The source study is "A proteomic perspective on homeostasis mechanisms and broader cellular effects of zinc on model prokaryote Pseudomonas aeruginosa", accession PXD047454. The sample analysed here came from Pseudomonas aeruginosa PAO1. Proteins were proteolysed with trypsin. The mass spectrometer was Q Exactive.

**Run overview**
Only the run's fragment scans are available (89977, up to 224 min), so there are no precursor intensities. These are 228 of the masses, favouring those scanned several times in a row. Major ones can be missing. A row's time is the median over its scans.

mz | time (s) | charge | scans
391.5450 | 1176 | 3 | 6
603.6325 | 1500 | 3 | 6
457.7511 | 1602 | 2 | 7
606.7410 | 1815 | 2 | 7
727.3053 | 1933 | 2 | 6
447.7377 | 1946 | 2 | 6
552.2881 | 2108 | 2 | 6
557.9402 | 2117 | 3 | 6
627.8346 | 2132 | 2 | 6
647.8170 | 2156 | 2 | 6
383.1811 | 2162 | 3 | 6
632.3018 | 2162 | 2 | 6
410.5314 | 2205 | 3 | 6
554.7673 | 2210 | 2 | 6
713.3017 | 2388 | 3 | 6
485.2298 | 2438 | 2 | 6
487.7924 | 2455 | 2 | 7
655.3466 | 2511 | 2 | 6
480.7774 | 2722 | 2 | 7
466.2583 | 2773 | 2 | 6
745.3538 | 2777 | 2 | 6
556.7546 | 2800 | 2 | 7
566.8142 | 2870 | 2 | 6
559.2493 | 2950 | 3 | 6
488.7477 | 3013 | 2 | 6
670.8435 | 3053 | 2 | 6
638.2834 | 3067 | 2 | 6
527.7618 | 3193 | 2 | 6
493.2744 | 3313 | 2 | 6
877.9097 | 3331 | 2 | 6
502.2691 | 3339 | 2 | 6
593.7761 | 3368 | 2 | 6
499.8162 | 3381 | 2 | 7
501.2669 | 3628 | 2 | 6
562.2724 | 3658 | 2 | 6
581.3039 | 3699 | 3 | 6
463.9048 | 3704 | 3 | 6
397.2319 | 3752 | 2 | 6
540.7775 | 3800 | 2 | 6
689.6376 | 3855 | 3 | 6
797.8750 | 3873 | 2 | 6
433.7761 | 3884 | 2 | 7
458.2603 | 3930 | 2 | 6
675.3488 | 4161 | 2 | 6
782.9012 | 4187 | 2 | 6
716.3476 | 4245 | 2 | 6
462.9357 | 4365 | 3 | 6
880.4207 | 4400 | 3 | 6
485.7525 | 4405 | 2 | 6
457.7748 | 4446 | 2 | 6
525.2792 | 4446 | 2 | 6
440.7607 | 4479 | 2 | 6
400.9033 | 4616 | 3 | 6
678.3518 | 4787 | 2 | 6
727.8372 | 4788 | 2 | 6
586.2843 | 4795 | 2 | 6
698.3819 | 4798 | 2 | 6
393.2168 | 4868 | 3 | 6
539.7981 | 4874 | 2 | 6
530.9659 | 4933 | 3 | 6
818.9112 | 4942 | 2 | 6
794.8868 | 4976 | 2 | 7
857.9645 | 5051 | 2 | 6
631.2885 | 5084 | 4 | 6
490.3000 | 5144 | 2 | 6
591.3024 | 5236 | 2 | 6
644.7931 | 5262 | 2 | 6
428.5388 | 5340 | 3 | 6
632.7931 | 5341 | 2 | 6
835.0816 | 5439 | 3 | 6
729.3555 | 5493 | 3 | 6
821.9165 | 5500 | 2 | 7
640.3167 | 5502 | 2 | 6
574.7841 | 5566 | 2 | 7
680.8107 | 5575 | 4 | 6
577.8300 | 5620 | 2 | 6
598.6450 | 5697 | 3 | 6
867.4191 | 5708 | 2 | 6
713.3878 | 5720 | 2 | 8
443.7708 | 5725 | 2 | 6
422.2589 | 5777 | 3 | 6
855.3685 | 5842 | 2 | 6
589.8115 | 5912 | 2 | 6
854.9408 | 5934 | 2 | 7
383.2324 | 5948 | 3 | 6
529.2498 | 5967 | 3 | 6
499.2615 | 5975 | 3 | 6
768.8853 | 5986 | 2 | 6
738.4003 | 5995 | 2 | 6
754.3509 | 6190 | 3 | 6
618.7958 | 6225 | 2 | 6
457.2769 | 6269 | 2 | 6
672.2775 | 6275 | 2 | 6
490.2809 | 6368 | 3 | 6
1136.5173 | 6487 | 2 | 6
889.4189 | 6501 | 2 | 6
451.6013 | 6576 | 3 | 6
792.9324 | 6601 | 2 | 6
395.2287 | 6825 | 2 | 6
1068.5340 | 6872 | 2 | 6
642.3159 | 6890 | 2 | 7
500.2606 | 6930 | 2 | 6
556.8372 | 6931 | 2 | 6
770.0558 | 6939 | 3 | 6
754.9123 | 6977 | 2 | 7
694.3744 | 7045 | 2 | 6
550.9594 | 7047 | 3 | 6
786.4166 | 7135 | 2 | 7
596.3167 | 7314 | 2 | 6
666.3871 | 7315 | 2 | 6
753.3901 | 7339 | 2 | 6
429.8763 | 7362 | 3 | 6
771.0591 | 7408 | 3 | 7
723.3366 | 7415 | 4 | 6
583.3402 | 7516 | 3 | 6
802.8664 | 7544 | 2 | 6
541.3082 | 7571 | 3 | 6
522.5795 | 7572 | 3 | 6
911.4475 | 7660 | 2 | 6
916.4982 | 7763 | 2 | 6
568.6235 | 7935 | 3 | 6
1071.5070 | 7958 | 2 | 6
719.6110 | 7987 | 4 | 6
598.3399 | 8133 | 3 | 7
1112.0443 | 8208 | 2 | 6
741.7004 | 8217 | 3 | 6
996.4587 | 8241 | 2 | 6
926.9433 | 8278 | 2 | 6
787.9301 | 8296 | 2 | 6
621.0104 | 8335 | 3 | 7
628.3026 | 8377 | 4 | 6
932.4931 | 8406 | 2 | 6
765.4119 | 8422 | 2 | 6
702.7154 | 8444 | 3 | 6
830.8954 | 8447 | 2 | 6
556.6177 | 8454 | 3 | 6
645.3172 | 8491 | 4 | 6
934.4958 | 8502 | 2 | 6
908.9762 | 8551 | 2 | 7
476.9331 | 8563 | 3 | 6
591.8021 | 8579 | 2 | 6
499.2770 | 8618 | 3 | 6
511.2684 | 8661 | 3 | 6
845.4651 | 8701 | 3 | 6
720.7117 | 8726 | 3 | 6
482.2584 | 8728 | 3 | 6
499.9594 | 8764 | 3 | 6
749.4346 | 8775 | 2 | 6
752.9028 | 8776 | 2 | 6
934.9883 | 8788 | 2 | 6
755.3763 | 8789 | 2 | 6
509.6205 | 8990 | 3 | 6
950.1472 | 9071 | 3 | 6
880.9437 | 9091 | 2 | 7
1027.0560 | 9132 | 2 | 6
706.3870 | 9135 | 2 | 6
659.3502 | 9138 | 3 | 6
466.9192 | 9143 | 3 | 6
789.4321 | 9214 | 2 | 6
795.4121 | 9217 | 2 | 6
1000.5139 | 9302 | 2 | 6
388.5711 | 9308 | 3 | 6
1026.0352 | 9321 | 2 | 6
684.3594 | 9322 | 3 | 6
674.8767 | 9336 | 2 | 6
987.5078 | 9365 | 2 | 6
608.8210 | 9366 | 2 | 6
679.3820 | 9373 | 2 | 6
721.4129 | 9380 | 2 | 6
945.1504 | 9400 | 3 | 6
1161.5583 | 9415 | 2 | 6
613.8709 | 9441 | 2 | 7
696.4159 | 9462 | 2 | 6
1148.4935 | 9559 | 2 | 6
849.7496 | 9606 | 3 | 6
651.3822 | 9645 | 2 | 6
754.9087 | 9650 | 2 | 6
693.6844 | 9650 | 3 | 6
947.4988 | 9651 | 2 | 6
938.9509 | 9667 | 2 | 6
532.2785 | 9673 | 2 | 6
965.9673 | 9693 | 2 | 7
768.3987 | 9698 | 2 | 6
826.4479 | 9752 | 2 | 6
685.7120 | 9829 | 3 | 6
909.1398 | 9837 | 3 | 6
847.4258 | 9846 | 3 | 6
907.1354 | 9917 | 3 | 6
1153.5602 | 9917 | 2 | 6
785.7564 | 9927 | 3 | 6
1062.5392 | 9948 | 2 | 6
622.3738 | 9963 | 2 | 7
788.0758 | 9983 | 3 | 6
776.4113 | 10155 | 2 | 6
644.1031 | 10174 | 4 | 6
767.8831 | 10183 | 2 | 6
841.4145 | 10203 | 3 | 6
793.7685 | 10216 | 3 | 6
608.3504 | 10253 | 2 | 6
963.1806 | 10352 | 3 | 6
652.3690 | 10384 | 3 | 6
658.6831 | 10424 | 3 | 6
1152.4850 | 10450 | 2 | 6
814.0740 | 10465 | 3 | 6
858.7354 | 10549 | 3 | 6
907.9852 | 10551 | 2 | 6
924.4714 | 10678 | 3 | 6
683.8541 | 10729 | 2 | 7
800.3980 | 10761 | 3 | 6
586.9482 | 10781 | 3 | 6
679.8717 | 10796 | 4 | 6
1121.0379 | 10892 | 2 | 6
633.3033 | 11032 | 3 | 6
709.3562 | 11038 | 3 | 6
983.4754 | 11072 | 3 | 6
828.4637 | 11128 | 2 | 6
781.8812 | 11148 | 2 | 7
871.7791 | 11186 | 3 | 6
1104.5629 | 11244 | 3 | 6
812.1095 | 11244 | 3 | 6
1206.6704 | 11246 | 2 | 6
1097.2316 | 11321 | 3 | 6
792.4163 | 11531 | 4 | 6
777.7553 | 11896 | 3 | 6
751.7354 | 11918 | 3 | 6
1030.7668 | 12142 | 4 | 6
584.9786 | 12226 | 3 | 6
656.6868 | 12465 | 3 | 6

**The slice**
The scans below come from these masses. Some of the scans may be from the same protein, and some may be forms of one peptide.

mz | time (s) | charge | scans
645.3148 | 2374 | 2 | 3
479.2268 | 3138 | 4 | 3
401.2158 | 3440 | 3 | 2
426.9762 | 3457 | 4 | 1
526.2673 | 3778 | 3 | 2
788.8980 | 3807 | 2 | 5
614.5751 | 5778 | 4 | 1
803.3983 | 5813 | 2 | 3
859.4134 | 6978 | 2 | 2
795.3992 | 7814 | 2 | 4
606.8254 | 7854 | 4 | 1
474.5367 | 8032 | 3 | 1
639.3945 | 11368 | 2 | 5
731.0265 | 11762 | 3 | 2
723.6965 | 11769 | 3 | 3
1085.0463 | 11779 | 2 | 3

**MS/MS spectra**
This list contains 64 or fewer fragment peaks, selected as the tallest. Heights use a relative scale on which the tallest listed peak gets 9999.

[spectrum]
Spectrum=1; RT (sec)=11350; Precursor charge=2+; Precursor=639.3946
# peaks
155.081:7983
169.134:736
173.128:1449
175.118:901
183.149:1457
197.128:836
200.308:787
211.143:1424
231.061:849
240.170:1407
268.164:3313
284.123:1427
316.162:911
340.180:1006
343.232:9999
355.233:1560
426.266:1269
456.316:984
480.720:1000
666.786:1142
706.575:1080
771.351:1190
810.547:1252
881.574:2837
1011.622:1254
Putative peptide: GPLEALVAALPVK
Estimated confidence: almost certain, 99%
Competing matches: n/a
Source protein: 2-isopropylmalate synthase (leuA, Q9HXK5)
Assigned peaks:
| m/z | ion |
|---|---|
| 155.081 | b(2) |
| 169.134 | int(PV-CO) |
| 183.149 | int(PL-CO) |
| 197.128 | int(PV) |
| 211.143 | int(PL) |
| 240.170 | a(3) |
| 268.164 | b(3) |
| 343.232 | y(3) |
| 355.233 | int(ALVA) |
| 456.316 | y(4) |
| 810.547 | y(8) |
| 881.574 | y(9) |

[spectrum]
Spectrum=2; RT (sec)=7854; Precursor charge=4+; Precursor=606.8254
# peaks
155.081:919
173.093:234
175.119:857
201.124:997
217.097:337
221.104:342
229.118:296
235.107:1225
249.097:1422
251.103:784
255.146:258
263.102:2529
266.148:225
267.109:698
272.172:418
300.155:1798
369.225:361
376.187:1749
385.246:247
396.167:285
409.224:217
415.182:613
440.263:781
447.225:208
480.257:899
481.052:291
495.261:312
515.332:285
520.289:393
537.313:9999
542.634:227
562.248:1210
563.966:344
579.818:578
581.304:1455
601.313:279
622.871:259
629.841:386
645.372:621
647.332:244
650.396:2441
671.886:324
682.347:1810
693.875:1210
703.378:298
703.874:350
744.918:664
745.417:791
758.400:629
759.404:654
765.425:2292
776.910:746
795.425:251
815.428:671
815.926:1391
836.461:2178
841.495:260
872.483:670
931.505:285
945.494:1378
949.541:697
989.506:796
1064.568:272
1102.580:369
Putative peptide: LEGQRPLHGIGIDENITTASFR
Estimated confidence: highly likely, 90%
Competing matches: n/a
Source protein: 2-isopropylmalate synthase (leuA, Q9HXK5)
Assigned peaks:
| m/z | ion |
|---|---|
| 175.119 | y(1) |
| 300.155 | b(3) |
| 409.224 | y(3) |
| 415.182 | int(GIDE) |
| 480.257 | y(4) |
| 579.818 | b(11)^2+ |
| 581.304 | y(5) |
| 682.347 | y(6) |
| 693.875 | b(13)^2+ |
| 758.400 | b(14)^2+ |
| 795.425 | y(7) |
| 815.428 | b(15)^2+ |
| 815.926 | y(15)^2+ |
| 931.505 | b(8) |

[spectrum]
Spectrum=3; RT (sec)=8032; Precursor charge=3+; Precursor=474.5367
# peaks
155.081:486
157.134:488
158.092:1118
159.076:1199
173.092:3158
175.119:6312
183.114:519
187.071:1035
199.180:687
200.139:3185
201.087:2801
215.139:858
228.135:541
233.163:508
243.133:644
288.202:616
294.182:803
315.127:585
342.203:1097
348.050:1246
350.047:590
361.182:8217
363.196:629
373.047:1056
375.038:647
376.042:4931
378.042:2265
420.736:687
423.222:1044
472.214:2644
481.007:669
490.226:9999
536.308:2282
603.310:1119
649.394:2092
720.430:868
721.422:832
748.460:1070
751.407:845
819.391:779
Putative peptide: unknown

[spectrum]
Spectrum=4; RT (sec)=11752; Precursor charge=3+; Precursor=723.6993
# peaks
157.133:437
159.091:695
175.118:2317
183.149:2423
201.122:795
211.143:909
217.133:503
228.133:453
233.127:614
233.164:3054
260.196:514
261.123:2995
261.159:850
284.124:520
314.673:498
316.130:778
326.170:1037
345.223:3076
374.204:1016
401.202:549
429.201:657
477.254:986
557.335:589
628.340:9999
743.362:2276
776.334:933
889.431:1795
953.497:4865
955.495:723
Putative peptide: EDAIWEVPYLPIDPADIGR
Estimated confidence: highly likely, 90%
Competing matches: n/a
Source protein: 2-isopropylmalate synthase (leuA, Q9HXK5)
Assigned peaks:
| m/z | ion |
|---|---|
| 159.091 | W immonium |
| 175.118 | y(1) |
| 183.149 | int(LP-CO) |
| 211.143 | int(LP) |
| 233.127 | int(PY-CO) |
| 261.123 | int(PY) |
| 284.124 | int(DPA) |
| 314.673 | y(6)^2+ |
| 316.130 | int(WE) |
| 326.170 | int(EVP) |
| 345.223 | y(3) |
| 374.204 | int(PYL) |
| 401.202 | a(4) |
| 429.201 | b(4) |
| 477.254 | y(9)^2+ |
| 628.340 | y(6) |
| 743.362 | y(7) |
| 953.497 | y(9) |

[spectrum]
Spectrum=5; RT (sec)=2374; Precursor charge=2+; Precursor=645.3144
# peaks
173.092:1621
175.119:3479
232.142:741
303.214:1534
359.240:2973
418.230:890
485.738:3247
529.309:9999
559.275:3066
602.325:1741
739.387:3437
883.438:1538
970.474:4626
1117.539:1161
Putative peptide: TAFSGSHQDAIR
Estimated confidence: almost certain, 99%
Competing matches: n/a
Source protein: 2-isopropylmalate synthase (leuA, Q9HXK5)
Assigned peaks:
| m/z | ion |
|---|---|
| 173.092 | b(2) |
| 175.119 | y(1) |
| 359.240 | y(3) |
| 485.738 | y(9)^2+ |
| 559.275 | y(10)^2+ |
| 602.325 | y(5) |
| 739.387 | y(6) |
| 883.438 | y(8) |
| 970.474 | y(9) |
| 1117.539 | y(10) |

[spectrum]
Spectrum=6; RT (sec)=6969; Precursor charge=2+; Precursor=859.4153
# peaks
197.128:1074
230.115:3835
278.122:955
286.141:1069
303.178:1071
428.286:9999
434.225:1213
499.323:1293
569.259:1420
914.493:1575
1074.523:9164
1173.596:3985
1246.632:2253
Putative peptide: AGMDGLVC[Carbamidomethyl]SAQEAPALK
Estimated confidence: highly likely, 90%
Competing matches: n/a
Source protein: Orotidine 5'-phosphate decarboxylase (pyrF, Q59654)
Assigned peaks:
| m/z | ion |
|---|---|
| 286.141 | int(DGL) |
| 428.286 | y(4) |
| 499.323 | y(5) |
| 914.493 | y(9) |
| 1074.523 | y(10) |
| 1173.596 | y(11) |

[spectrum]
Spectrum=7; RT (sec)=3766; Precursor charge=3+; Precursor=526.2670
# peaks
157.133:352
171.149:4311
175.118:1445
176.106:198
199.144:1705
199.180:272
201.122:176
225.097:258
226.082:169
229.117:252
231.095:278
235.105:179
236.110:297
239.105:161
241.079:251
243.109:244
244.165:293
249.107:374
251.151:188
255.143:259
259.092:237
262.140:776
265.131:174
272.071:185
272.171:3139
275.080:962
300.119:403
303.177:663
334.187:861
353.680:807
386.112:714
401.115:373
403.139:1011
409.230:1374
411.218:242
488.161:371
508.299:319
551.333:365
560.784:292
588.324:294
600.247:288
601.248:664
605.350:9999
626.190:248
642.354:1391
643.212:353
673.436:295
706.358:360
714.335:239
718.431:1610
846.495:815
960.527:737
Putative peptide: VVEEC[Carbamidomethyl]NQLPVHPR
Estimated confidence: almost certain, 99%
Competing matches: n/a
Source protein: 2-isopropylmalate synthase (leuA, Q9HXK5)
Assigned peaks:
| m/z | ion |
|---|---|
| 171.149 | a(2) |
| 175.118 | y(1) |
| 199.144 | b(2) |
| 201.122 | int(VE-CO) |
| 229.117 | int(VE) |
| 231.095 | int(EE-CO) |
| 243.109 | int(NQ) |
| 255.143 | y(2)-NH3 |
| 259.092 | int(EE) |
| 272.171 | y(2) |
| 275.080 | int(C[Carbamidomethyl]N) |
| 303.177 | y(5)^2+ |
| 334.187 | int(PVH) |
| 403.139 | int(C[Carbamidomethyl]NQ) |
| 409.230 | y(3) |
| 508.299 | y(4) |
| 560.784 | y(9)^2+ |
| 588.324 | y(5)-NH3 |
| 605.350 | y(5) |
| 718.431 | y(6) |
| 846.495 | y(7) |
| 960.527 | y(8) |

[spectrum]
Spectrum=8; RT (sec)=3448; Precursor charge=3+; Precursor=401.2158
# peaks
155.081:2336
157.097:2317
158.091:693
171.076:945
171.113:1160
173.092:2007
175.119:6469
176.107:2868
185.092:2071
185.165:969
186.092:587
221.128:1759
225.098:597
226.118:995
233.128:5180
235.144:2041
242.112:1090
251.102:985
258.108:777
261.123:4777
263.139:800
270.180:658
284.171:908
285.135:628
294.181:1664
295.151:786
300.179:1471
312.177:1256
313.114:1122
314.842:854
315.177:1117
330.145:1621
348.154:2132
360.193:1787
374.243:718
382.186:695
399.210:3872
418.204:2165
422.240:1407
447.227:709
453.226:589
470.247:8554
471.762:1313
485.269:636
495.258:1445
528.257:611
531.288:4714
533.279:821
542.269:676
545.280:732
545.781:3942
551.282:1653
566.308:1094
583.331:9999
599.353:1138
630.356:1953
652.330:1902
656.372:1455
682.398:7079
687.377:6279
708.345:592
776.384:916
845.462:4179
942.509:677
Putative peptide: ATSPYVLASHR
Estimated confidence: almost certain, 99%
Competing matches: n/a
Source protein: 2-isopropylmalate synthase (leuA, Q9HXK5)
Assigned peaks:
| m/z | ion |
|---|---|
| 155.081 | b(2)-H2O |
| 157.097 | int(SP-CO) |
| 158.091 | y(1)-NH3 |
| 173.092 | b(2) |
| 175.119 | y(1) |
| 185.092 | int(SP) |
| 225.098 | int(SH) |
| 233.128 | int(PY-CO) |
| 235.144 | int(YV-CO) |
| 242.112 | b(3)-H2O |
| 261.123 | int(PY) |
| 263.139 | int(YV) |
| 295.151 | y(2)-NH3 |
| 312.177 | y(2) |
| 314.842 | y(8)^3+ |
| 330.145 | int(SPY-H2O) |
| 348.154 | int(SPY) |
| 360.193 | int(PYV) |
| 382.186 | y(3)-NH3 |
| 399.210 | y(3) |
| 447.227 | int(SPYV) |
| 470.247 | y(4) |
| 471.762 | y(8)^2+ |
| 566.308 | y(5)-NH3 |
| 583.331 | y(5) |
| 682.398 | y(6) |
| 845.462 | y(7) |
| 942.509 | y(8) |

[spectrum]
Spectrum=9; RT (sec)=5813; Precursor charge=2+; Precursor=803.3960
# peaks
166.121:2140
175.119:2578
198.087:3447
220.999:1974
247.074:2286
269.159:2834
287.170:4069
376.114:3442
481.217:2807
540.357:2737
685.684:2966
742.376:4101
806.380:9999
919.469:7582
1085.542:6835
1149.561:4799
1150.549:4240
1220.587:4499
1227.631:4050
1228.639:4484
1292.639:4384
Putative peptide: GTGVAATELGLM[Oxidation]AGADR
Estimated confidence: highly likely, 90%
Competing matches: n/a
Source protein: 2-isopropylmalate synthase (leuA, Q9HXK5)
Assigned peaks:
| m/z | ion |
|---|---|
| 175.119 | y(1) |
| 198.087 | b(3)-H2O |
| 806.380 | y(8) |
| 919.469 | y(9) |
| 1149.561 | y(11) |
| 1220.587 | y(12) |
| 1227.631 | y(13)-CH4SO |
| 1228.639 | y(13)-CH4SO isotope |

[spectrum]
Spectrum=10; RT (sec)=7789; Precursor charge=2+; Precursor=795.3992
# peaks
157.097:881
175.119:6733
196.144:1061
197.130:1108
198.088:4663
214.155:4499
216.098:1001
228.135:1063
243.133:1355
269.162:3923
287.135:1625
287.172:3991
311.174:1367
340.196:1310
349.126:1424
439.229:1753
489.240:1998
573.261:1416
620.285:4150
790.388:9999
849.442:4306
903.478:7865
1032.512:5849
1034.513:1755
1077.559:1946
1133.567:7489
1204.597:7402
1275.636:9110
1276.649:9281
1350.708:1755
Against scan 9, the neutral mass is about 15.99 Da lighter. The peaks in common include scan 9's y(1). Shifted by that mass: that scan's y(8) to 790.388, y(9) to 903.478, y(11) to 1133.567, y(12) to 1204.597.
Putative peptide: GTGVAATELGLMAGADR
Estimated confidence: almost certain, 99%
Competing matches: n/a
Source protein: 2-isopropylmalate synthase (leuA, Q9HXK5)
Assigned peaks:
| m/z | ion |
|---|---|
| 157.097 | int(GV) |
| 175.119 | y(1) |
| 198.088 | b(3)-H2O |
| 216.098 | b(3) |
| 228.135 | int(GVA) |
| 243.133 | int(EL) |
| 439.229 | b(6)-H2O |
| 489.240 | y(5) |
| 620.285 | y(6) |
| 790.388 | y(8) |
| 903.478 | y(9) |
| 1032.512 | y(10) |
| 1133.567 | y(11) |
| 1204.597 | y(12) |
| 1275.636 | y(13) |
| 1276.649 | y(13) isotope |

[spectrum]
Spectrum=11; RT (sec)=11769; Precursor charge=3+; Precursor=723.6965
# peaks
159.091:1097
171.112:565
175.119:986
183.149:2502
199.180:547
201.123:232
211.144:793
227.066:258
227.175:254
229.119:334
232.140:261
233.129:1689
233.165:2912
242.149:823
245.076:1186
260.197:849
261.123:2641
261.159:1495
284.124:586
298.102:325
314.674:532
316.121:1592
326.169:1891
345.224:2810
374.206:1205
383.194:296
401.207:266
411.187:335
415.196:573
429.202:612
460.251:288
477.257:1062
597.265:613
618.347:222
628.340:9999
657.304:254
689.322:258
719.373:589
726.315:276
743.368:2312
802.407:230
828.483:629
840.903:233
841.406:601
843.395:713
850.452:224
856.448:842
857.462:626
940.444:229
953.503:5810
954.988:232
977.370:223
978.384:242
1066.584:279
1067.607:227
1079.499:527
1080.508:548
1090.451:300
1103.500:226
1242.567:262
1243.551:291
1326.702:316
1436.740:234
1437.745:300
The same precursor as scan 4 and at about the same time. The peaks in common include that scan's b(4), y(1), y(3), y(6), y(6)^2+, y(7), y(9) and y(9)^2+.
Putative peptide: EDAIWEVPYLPIDPADIGR
Estimated confidence: almost certain, 99%
Competing matches: n/a
Source protein: 2-isopropylmalate synthase (leuA, Q9HXK5)
Assigned peaks:
| m/z | ion |
|---|---|
| 159.091 | W immonium |
| 171.112 | int(IG) |
| 175.119 | y(1) |
| 183.149 | int(LP-CO) |
| 201.123 | int(EV-CO) |
| 211.144 | int(LP) |
| 227.066 | b(2)-H2O |
| 229.119 | int(EV) |
| 232.140 | y(2) |
| 233.129 | int(PY-CO) |
| 245.076 | b(2) |
| 261.123 | int(PY) |
| 284.124 | int(DPA) |
| 298.102 | b(3)-H2O |
| 314.674 | y(6)^2+ |
| 326.169 | int(EVP) |
| 345.224 | y(3) |
| 374.206 | int(PYL) |
| 411.187 | b(4)-H2O |
| 415.196 | int(WEV) |
| 429.202 | b(4) |
| 460.251 | y(4) |
| 477.257 | y(9)^2+ |
| 597.265 | b(5)-H2O |
| 628.340 | y(6) |
| 726.315 | b(6)-H2O |
| 743.368 | y(7) |
| 843.395 | b(7) |
| 856.448 | y(8) |
| 940.444 | b(8) |
| 953.503 | y(9) |
| 1066.584 | y(10) |
| 1103.500 | b(9) |
| 1326.702 | y(12) |

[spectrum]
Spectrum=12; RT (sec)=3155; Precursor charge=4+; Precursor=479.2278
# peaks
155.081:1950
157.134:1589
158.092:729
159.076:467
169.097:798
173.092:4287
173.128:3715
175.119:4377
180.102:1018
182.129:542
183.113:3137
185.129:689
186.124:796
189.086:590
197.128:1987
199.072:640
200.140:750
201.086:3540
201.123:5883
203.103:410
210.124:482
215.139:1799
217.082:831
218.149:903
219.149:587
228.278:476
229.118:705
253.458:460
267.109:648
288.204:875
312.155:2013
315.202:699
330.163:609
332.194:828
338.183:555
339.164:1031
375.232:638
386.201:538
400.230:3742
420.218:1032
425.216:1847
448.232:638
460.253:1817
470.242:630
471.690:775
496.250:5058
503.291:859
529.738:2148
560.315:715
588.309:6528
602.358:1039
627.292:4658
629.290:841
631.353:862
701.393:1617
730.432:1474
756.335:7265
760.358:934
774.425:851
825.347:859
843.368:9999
Putative peptide: AEIM[Oxidation]DYHEHAIGAGANAK
Estimated confidence: highly likely, 90%
Competing matches: n/a
Source protein: 2-isopropylmalate synthase (leuA, Q9HXK5)
Assigned peaks:
| m/z | ion |
|---|---|
| 173.092 | a(2) |
| 200.140 | y(2)-H2O |
| 201.086 | b(2) |
| 201.123 | y(2)-NH3 |
| 218.149 | y(2) |
| 332.194 | y(3) |
| 386.201 | y(4)-NH3 |
| 460.253 | y(5) |
| 588.309 | y(7) |
| 701.393 | y(8) |
| 756.335 | b(14)^2+ |

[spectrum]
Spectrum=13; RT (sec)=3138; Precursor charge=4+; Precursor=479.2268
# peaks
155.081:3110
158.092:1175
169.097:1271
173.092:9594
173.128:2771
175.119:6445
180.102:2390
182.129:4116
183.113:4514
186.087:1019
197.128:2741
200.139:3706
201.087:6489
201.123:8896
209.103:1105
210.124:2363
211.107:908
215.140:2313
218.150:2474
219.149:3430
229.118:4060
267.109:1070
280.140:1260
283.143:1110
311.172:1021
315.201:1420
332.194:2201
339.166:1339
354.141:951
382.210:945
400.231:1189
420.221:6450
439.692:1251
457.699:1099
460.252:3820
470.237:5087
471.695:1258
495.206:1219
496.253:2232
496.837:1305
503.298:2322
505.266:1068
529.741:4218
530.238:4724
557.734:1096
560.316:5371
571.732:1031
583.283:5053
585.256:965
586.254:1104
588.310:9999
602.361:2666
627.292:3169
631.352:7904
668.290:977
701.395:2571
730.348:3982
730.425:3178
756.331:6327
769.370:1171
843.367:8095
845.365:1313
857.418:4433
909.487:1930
The same precursor as scan 12 and at about the same time. The peaks in common include scan 12's b(2), b(14)^2+, y(2), y(3), y(5), y(7) and y(8).
Putative peptide: AEIM[Oxidation]DYHEHAIGAGANAK
Estimated confidence: almost certain, 99%
Competing matches: n/a
Source protein: 2-isopropylmalate synthase (leuA, Q9HXK5)
Assigned peaks:
| m/z | ion |
|---|---|
| 173.092 | a(2) |
| 186.087 | int(GAG) |
| 200.139 | y(2)-H2O |
| 201.087 | b(2) |
| 201.123 | y(2)-NH3 |
| 218.150 | y(2) |
| 332.194 | y(3) |
| 460.252 | y(5) |
| 571.732 | b(9)^2+ |
| 588.310 | y(7) |
| 701.395 | y(8) |
| 756.331 | b(14)^2+ |
| 909.487 | y(10) |

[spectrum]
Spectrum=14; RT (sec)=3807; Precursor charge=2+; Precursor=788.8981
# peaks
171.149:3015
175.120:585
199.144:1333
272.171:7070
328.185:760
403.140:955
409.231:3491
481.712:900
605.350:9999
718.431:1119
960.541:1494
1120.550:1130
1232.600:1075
The same neutral mass as scan 7, in a different charge state. The peaks in common include scan 7's b(2), y(1), y(2), y(3), y(5), y(6) and y(8).
Putative peptide: VVEEC[Carbamidomethyl]NQLPVHPR
Estimated confidence: almost certain, 99%
Competing matches: n/a
Source protein: 2-isopropylmalate synthase (leuA, Q9HXK5)
Assigned peaks:
| m/z | ion |
|---|---|
| 171.149 | a(2) |
| 175.120 | y(1) |
| 199.144 | b(2) |
| 272.171 | y(2) |
| 328.185 | b(3) |
| 403.140 | int(C[Carbamidomethyl]NQ) |
| 409.231 | y(3) |
| 605.350 | y(5) |
| 718.431 | y(6) |
| 960.541 | y(8) |
| 1120.550 | y(9) |
| 1232.600 | y(10)-NH3 |

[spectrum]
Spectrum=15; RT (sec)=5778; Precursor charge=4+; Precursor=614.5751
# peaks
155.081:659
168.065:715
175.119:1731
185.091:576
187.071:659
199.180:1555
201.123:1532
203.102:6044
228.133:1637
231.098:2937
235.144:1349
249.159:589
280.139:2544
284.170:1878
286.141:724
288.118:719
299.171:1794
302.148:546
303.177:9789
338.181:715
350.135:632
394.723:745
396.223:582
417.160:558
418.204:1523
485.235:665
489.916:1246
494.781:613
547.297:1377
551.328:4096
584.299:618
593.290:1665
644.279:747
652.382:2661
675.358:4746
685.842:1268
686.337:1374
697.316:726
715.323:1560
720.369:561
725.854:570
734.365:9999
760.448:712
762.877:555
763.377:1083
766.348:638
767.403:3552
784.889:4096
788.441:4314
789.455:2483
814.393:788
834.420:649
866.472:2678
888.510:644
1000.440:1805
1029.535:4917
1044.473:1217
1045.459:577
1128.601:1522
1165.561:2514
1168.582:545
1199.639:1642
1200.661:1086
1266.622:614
Putative peptide: AAHPGLQLVTPGIRPAGSAQDDQR
Estimated confidence: highly likely, 90%
Competing matches: n/a
Source protein: Orotidine 5'-phosphate decarboxylase (pyrF, Q59654)
Assigned peaks:
| m/z | ion |
|---|---|
| 155.081 | int(PG) |
| 175.119 | y(1) |
| 201.123 | int(VT) |
| 280.139 | b(3) |
| 299.171 | int(GLQ) |
| 303.177 | y(2) |
| 338.181 | b(7)^2+ |
| 394.723 | b(8)^2+ |
| 396.223 | int(PGLQ) |
| 418.204 | y(3) |
| 489.916 | y(14)^3+ |
| 494.781 | b(10)^2+ |
| 547.297 | b(6) |
| 675.358 | b(7) |
| 685.842 | y(13)^2+ |
| 686.337 | y(13)^2+ isotope |
| 725.854 | y(14)-NH3^2+ |
| 734.365 | y(14)^2+ |
| 760.448 | a(8) |
| 784.889 | y(15)^2+ |
| 788.441 | b(8) |
| 834.420 | y(16)^2+ |
| 1044.473 | y(10) |

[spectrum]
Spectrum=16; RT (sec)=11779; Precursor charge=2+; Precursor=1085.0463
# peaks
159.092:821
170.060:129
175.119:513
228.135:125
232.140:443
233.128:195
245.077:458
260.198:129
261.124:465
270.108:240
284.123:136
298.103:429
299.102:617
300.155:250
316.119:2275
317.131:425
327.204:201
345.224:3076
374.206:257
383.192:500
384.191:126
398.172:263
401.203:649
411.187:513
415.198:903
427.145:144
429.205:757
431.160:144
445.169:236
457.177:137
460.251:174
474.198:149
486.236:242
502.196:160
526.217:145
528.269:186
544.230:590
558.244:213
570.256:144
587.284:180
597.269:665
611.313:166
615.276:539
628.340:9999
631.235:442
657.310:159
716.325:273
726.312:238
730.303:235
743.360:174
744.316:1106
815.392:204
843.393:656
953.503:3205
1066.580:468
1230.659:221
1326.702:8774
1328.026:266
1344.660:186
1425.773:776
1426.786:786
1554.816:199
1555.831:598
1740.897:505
The same neutral mass as scan 4, at another charge and at about the same time. The peaks in common include scan 4's y(1), y(3), y(6), y(7) and y(9).
Putative peptide: EDAIWEVPYLPIDPADIGR
Estimated confidence: almost certain, 99%
Competing matches: n/a
Source protein: 2-isopropylmalate synthase (leuA, Q9HXK5)
Assigned peaks:
| m/z | ion |
|---|---|
| 159.092 | W immonium |
| 175.119 | y(1) |
| 232.140 | y(2) |
| 233.128 | int(PY-CO) |
| 245.077 | b(2) |
| 261.124 | int(PY) |
| 284.123 | int(DPA) |
| 298.103 | b(3)-H2O |
| 300.155 | int(DAI) |
| 345.224 | y(3) |
| 374.206 | int(PYL) |
| 411.187 | b(4)-H2O |
| 415.198 | int(WEV) |
| 460.251 | y(4) |
| 486.236 | int(DAIW) |
| 587.284 | a(5) |
| 597.269 | b(5)-H2O |
| 611.313 | y(6)-NH3 |
| 615.276 | b(5) |
| 628.340 | y(6) |
| 716.325 | a(6) |
| 726.312 | b(6)-H2O |
| 743.360 | y(7) |
| 744.316 | b(6) |
| 815.392 | a(7) |
| 843.393 | b(7) |
| 953.503 | y(9) |
| 1066.580 | y(10) |
| 1326.702 | y(12) |
| 1425.773 | y(13) |
| 1426.786 | y(13) isotope |
| 1554.816 | y(14) |
| 1740.897 | y(15) |

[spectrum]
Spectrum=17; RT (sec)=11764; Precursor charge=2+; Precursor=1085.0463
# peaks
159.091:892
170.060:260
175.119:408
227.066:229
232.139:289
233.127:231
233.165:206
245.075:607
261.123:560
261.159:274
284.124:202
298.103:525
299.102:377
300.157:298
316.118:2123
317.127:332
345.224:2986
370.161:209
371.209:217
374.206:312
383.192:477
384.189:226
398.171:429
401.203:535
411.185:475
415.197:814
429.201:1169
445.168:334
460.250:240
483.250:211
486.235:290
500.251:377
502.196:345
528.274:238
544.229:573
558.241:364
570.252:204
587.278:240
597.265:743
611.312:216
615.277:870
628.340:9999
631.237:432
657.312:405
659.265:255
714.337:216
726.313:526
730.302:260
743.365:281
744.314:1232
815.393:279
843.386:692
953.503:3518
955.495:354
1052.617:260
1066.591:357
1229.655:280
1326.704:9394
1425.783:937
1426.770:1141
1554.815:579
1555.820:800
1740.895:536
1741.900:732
The same precursor as scan 16 and at about the same time. Shared peaks include that scan's y(6), y(7), y(9), y(10), y(12), y(13), y(14) and y(15).
Putative peptide: EDAIWEVPYLPIDPADIGR
Estimated confidence: almost certain, 99%
Competing matches: n/a
Source protein: 2-isopropylmalate synthase (leuA, Q9HXK5)
Assigned peaks:
| m/z | ion |
|---|---|
| 159.091 | W immonium |
| 175.119 | y(1) |
| 227.066 | b(2)-H2O |
| 232.139 | y(2) |
| 233.127 | int(PY-CO) |
| 245.075 | b(2) |
| 261.123 | int(PY) |
| 284.124 | int(DPA) |
| 298.103 | b(3)-H2O |
| 300.157 | int(DAI) |
| 345.224 | y(3) |
| 371.209 | int(AIW) |
| 374.206 | int(PYL) |
| 401.203 | a(4) |
| 411.185 | b(4)-H2O |
| 415.197 | int(WEV) |
| 429.201 | b(4) |
| 460.250 | y(4) |
| 486.235 | int(DAIW) |
| 500.251 | int(AIWE) |
| 587.278 | a(5) |
| 597.265 | b(5)-H2O |
| 611.312 | y(6)-NH3 |
| 615.277 | b(5) |
| 628.340 | y(6) |
| 726.313 | b(6)-H2O |
| 743.365 | y(7) |
| 744.314 | b(6) |
| 815.393 | a(7) |
| 843.386 | b(7) |
| 953.503 | y(9) |
| 1066.591 | y(10) |
| 1229.655 | y(11) |
| 1326.704 | y(12) |
| 1425.783 | y(13) |
| 1554.815 | y(14) |
| 1555.820 | y(14) isotope |
| 1740.895 | y(15) |
| 1741.900 | y(15) isotope |

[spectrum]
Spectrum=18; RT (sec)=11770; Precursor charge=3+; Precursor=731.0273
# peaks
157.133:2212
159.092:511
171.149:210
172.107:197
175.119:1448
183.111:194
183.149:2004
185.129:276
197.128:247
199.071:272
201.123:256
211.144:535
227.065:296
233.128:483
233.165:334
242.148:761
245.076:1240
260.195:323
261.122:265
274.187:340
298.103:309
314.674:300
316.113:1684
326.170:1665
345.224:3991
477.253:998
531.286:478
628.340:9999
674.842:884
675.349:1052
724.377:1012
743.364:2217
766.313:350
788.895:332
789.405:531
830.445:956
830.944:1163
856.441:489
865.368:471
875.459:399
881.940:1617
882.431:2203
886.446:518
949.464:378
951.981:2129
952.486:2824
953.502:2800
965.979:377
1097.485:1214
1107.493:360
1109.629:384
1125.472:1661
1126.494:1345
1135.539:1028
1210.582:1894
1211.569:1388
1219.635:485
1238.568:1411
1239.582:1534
Compared with scan 16, this peptide measures about 21.98 Da heavier. Recurring here: that scan's b(2), y(1), y(3), y(6), y(7) and y(9). Shifted by that mass: scan 16's b(7) to 865.368.
Putative peptide: EDAIWEVPYLPIDPADIGR plus a sodium ion in place of a proton (+21.982 Da), site not determined
Estimated confidence: highly likely, 90%
Competing matches: n/a
Source protein: 2-isopropylmalate synthase (leuA, Q9HXK5)
Assigned peaks:
| m/z | ion |
|---|---|
| 157.133 | int(AI-CO) |
| 159.092 | W immonium |
| 175.119 | y(1) |
| 183.149 | int(LP-CO) |
| 185.129 | int(AI) |
| 197.128 | int(VP) |
| 211.144 | int(LP) |
| 227.065 | b(2)-H2O |
| 233.128 | int(PY-CO) |
| 245.076 | b(2) |
| 261.122 | int(PY) |
| 298.103 | b(3)-H2O |
| 314.674 | y(6)^2+ |
| 316.113 | b(3) |
| 326.170 | int(PID) |
| 345.224 | y(3) |
| 477.253 | y(9)^2+ |
| 531.286 | y(5) |
| 628.340 | y(6) |
| 743.364 | y(7) |
| 788.895 | y(14)^2+ |
| 856.441 | y(8) |
| 865.368 | b(7) |
| 881.940 | y(15)^2+ |
| 953.502 | y(9) |
| 1097.485 | a(9) |
| 1125.472 | b(9) |
| 1238.568 | b(10) |
| 1239.582 | b(10) isotope |

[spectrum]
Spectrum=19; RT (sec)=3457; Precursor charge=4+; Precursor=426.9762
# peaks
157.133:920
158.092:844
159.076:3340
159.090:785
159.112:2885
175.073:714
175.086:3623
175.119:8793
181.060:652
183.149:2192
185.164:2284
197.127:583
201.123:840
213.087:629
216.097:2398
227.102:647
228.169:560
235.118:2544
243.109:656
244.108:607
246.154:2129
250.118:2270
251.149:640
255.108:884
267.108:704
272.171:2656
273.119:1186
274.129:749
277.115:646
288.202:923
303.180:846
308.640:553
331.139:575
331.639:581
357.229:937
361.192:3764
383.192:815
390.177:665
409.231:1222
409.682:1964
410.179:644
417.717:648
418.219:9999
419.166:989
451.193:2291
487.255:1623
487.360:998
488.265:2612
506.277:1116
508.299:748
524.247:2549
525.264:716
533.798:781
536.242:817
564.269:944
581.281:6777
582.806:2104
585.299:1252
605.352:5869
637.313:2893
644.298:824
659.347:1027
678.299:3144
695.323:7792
Against scan 14, this peptide measures about 128.09 Da heavier. Recurring here: scan 14's y(1), y(2), y(3) and y(5).
Putative peptide: KVVEEC[Carbamidomethyl]NQLPVHPR
Estimated confidence: highly likely, 90%
Competing matches: n/a
Source protein: 2-isopropylmalate synthase (leuA, Q9HXK5)
Assigned peaks:
| m/z | ion |
|---|---|
| 158.092 | y(1)-NH3 |
| 175.119 | y(1) |
| 228.169 | b(2) |
| 272.171 | y(2) |
| 303.180 | y(5)^2+ |
| 409.231 | y(3) |
| 508.299 | y(4) |
| 605.352 | y(5) |

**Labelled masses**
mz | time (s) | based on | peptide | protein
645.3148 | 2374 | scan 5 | TAFSGSHQDAIR | leuA
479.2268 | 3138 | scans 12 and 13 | AEIM[Oxidation]DYHEHAIGAGANAK | leuA
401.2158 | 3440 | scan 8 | ATSPYVLASHR | leuA
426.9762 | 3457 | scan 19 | KVVEEC[Carbamidomethyl]NQLPVHPR | leuA
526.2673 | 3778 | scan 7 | VVEEC[Carbamidomethyl]NQLPVHPR | leuA
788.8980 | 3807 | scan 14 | VVEEC[Carbamidomethyl]NQLPVHPR | leuA
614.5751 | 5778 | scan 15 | AAHPGLQLVTPGIRPAGSAQDDQR | pyrF
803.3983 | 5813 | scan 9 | GTGVAATELGLM[Oxidation]AGADR | leuA
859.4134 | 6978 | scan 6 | AGMDGLVC[Carbamidomethyl]SAQEAPALK | pyrF
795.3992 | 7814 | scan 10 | GTGVAATELGLMAGADR | leuA
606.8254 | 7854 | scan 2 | LEGQRPLHGIGIDENITTASFR | leuA
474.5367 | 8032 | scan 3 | unknown | -
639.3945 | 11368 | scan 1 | GPLEALVAALPVK | leuA
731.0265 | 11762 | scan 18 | EDAIWEVPYLPIDPADIGR with a sodium ion in place of a proton (+21.982 Da) (unlocalised) | leuA
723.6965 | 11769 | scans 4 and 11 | EDAIWEVPYLPIDPADIGR | leuA
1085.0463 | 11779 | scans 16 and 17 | EDAIWEVPYLPIDPADIGR | leuA

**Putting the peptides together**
- Scans 1, 2, 4, 5, 7, 8, 9, 10, 11, 12, 13, 14, 16, 17, 18 and 19: 9 peptides of 2-isopropylmalate synthase (leuA, Q9HXK5). These scans cover residues 252-268, 311-324, 334-345, 353-371, 439-449, 478-508 and 517-538 of its 556 residues.
- Scans 6 and 15: 2 peptides of Orotidine 5'-phosphate decarboxylase (pyrF, Q59654). These scans cover residues 152-192 of its 232 residues.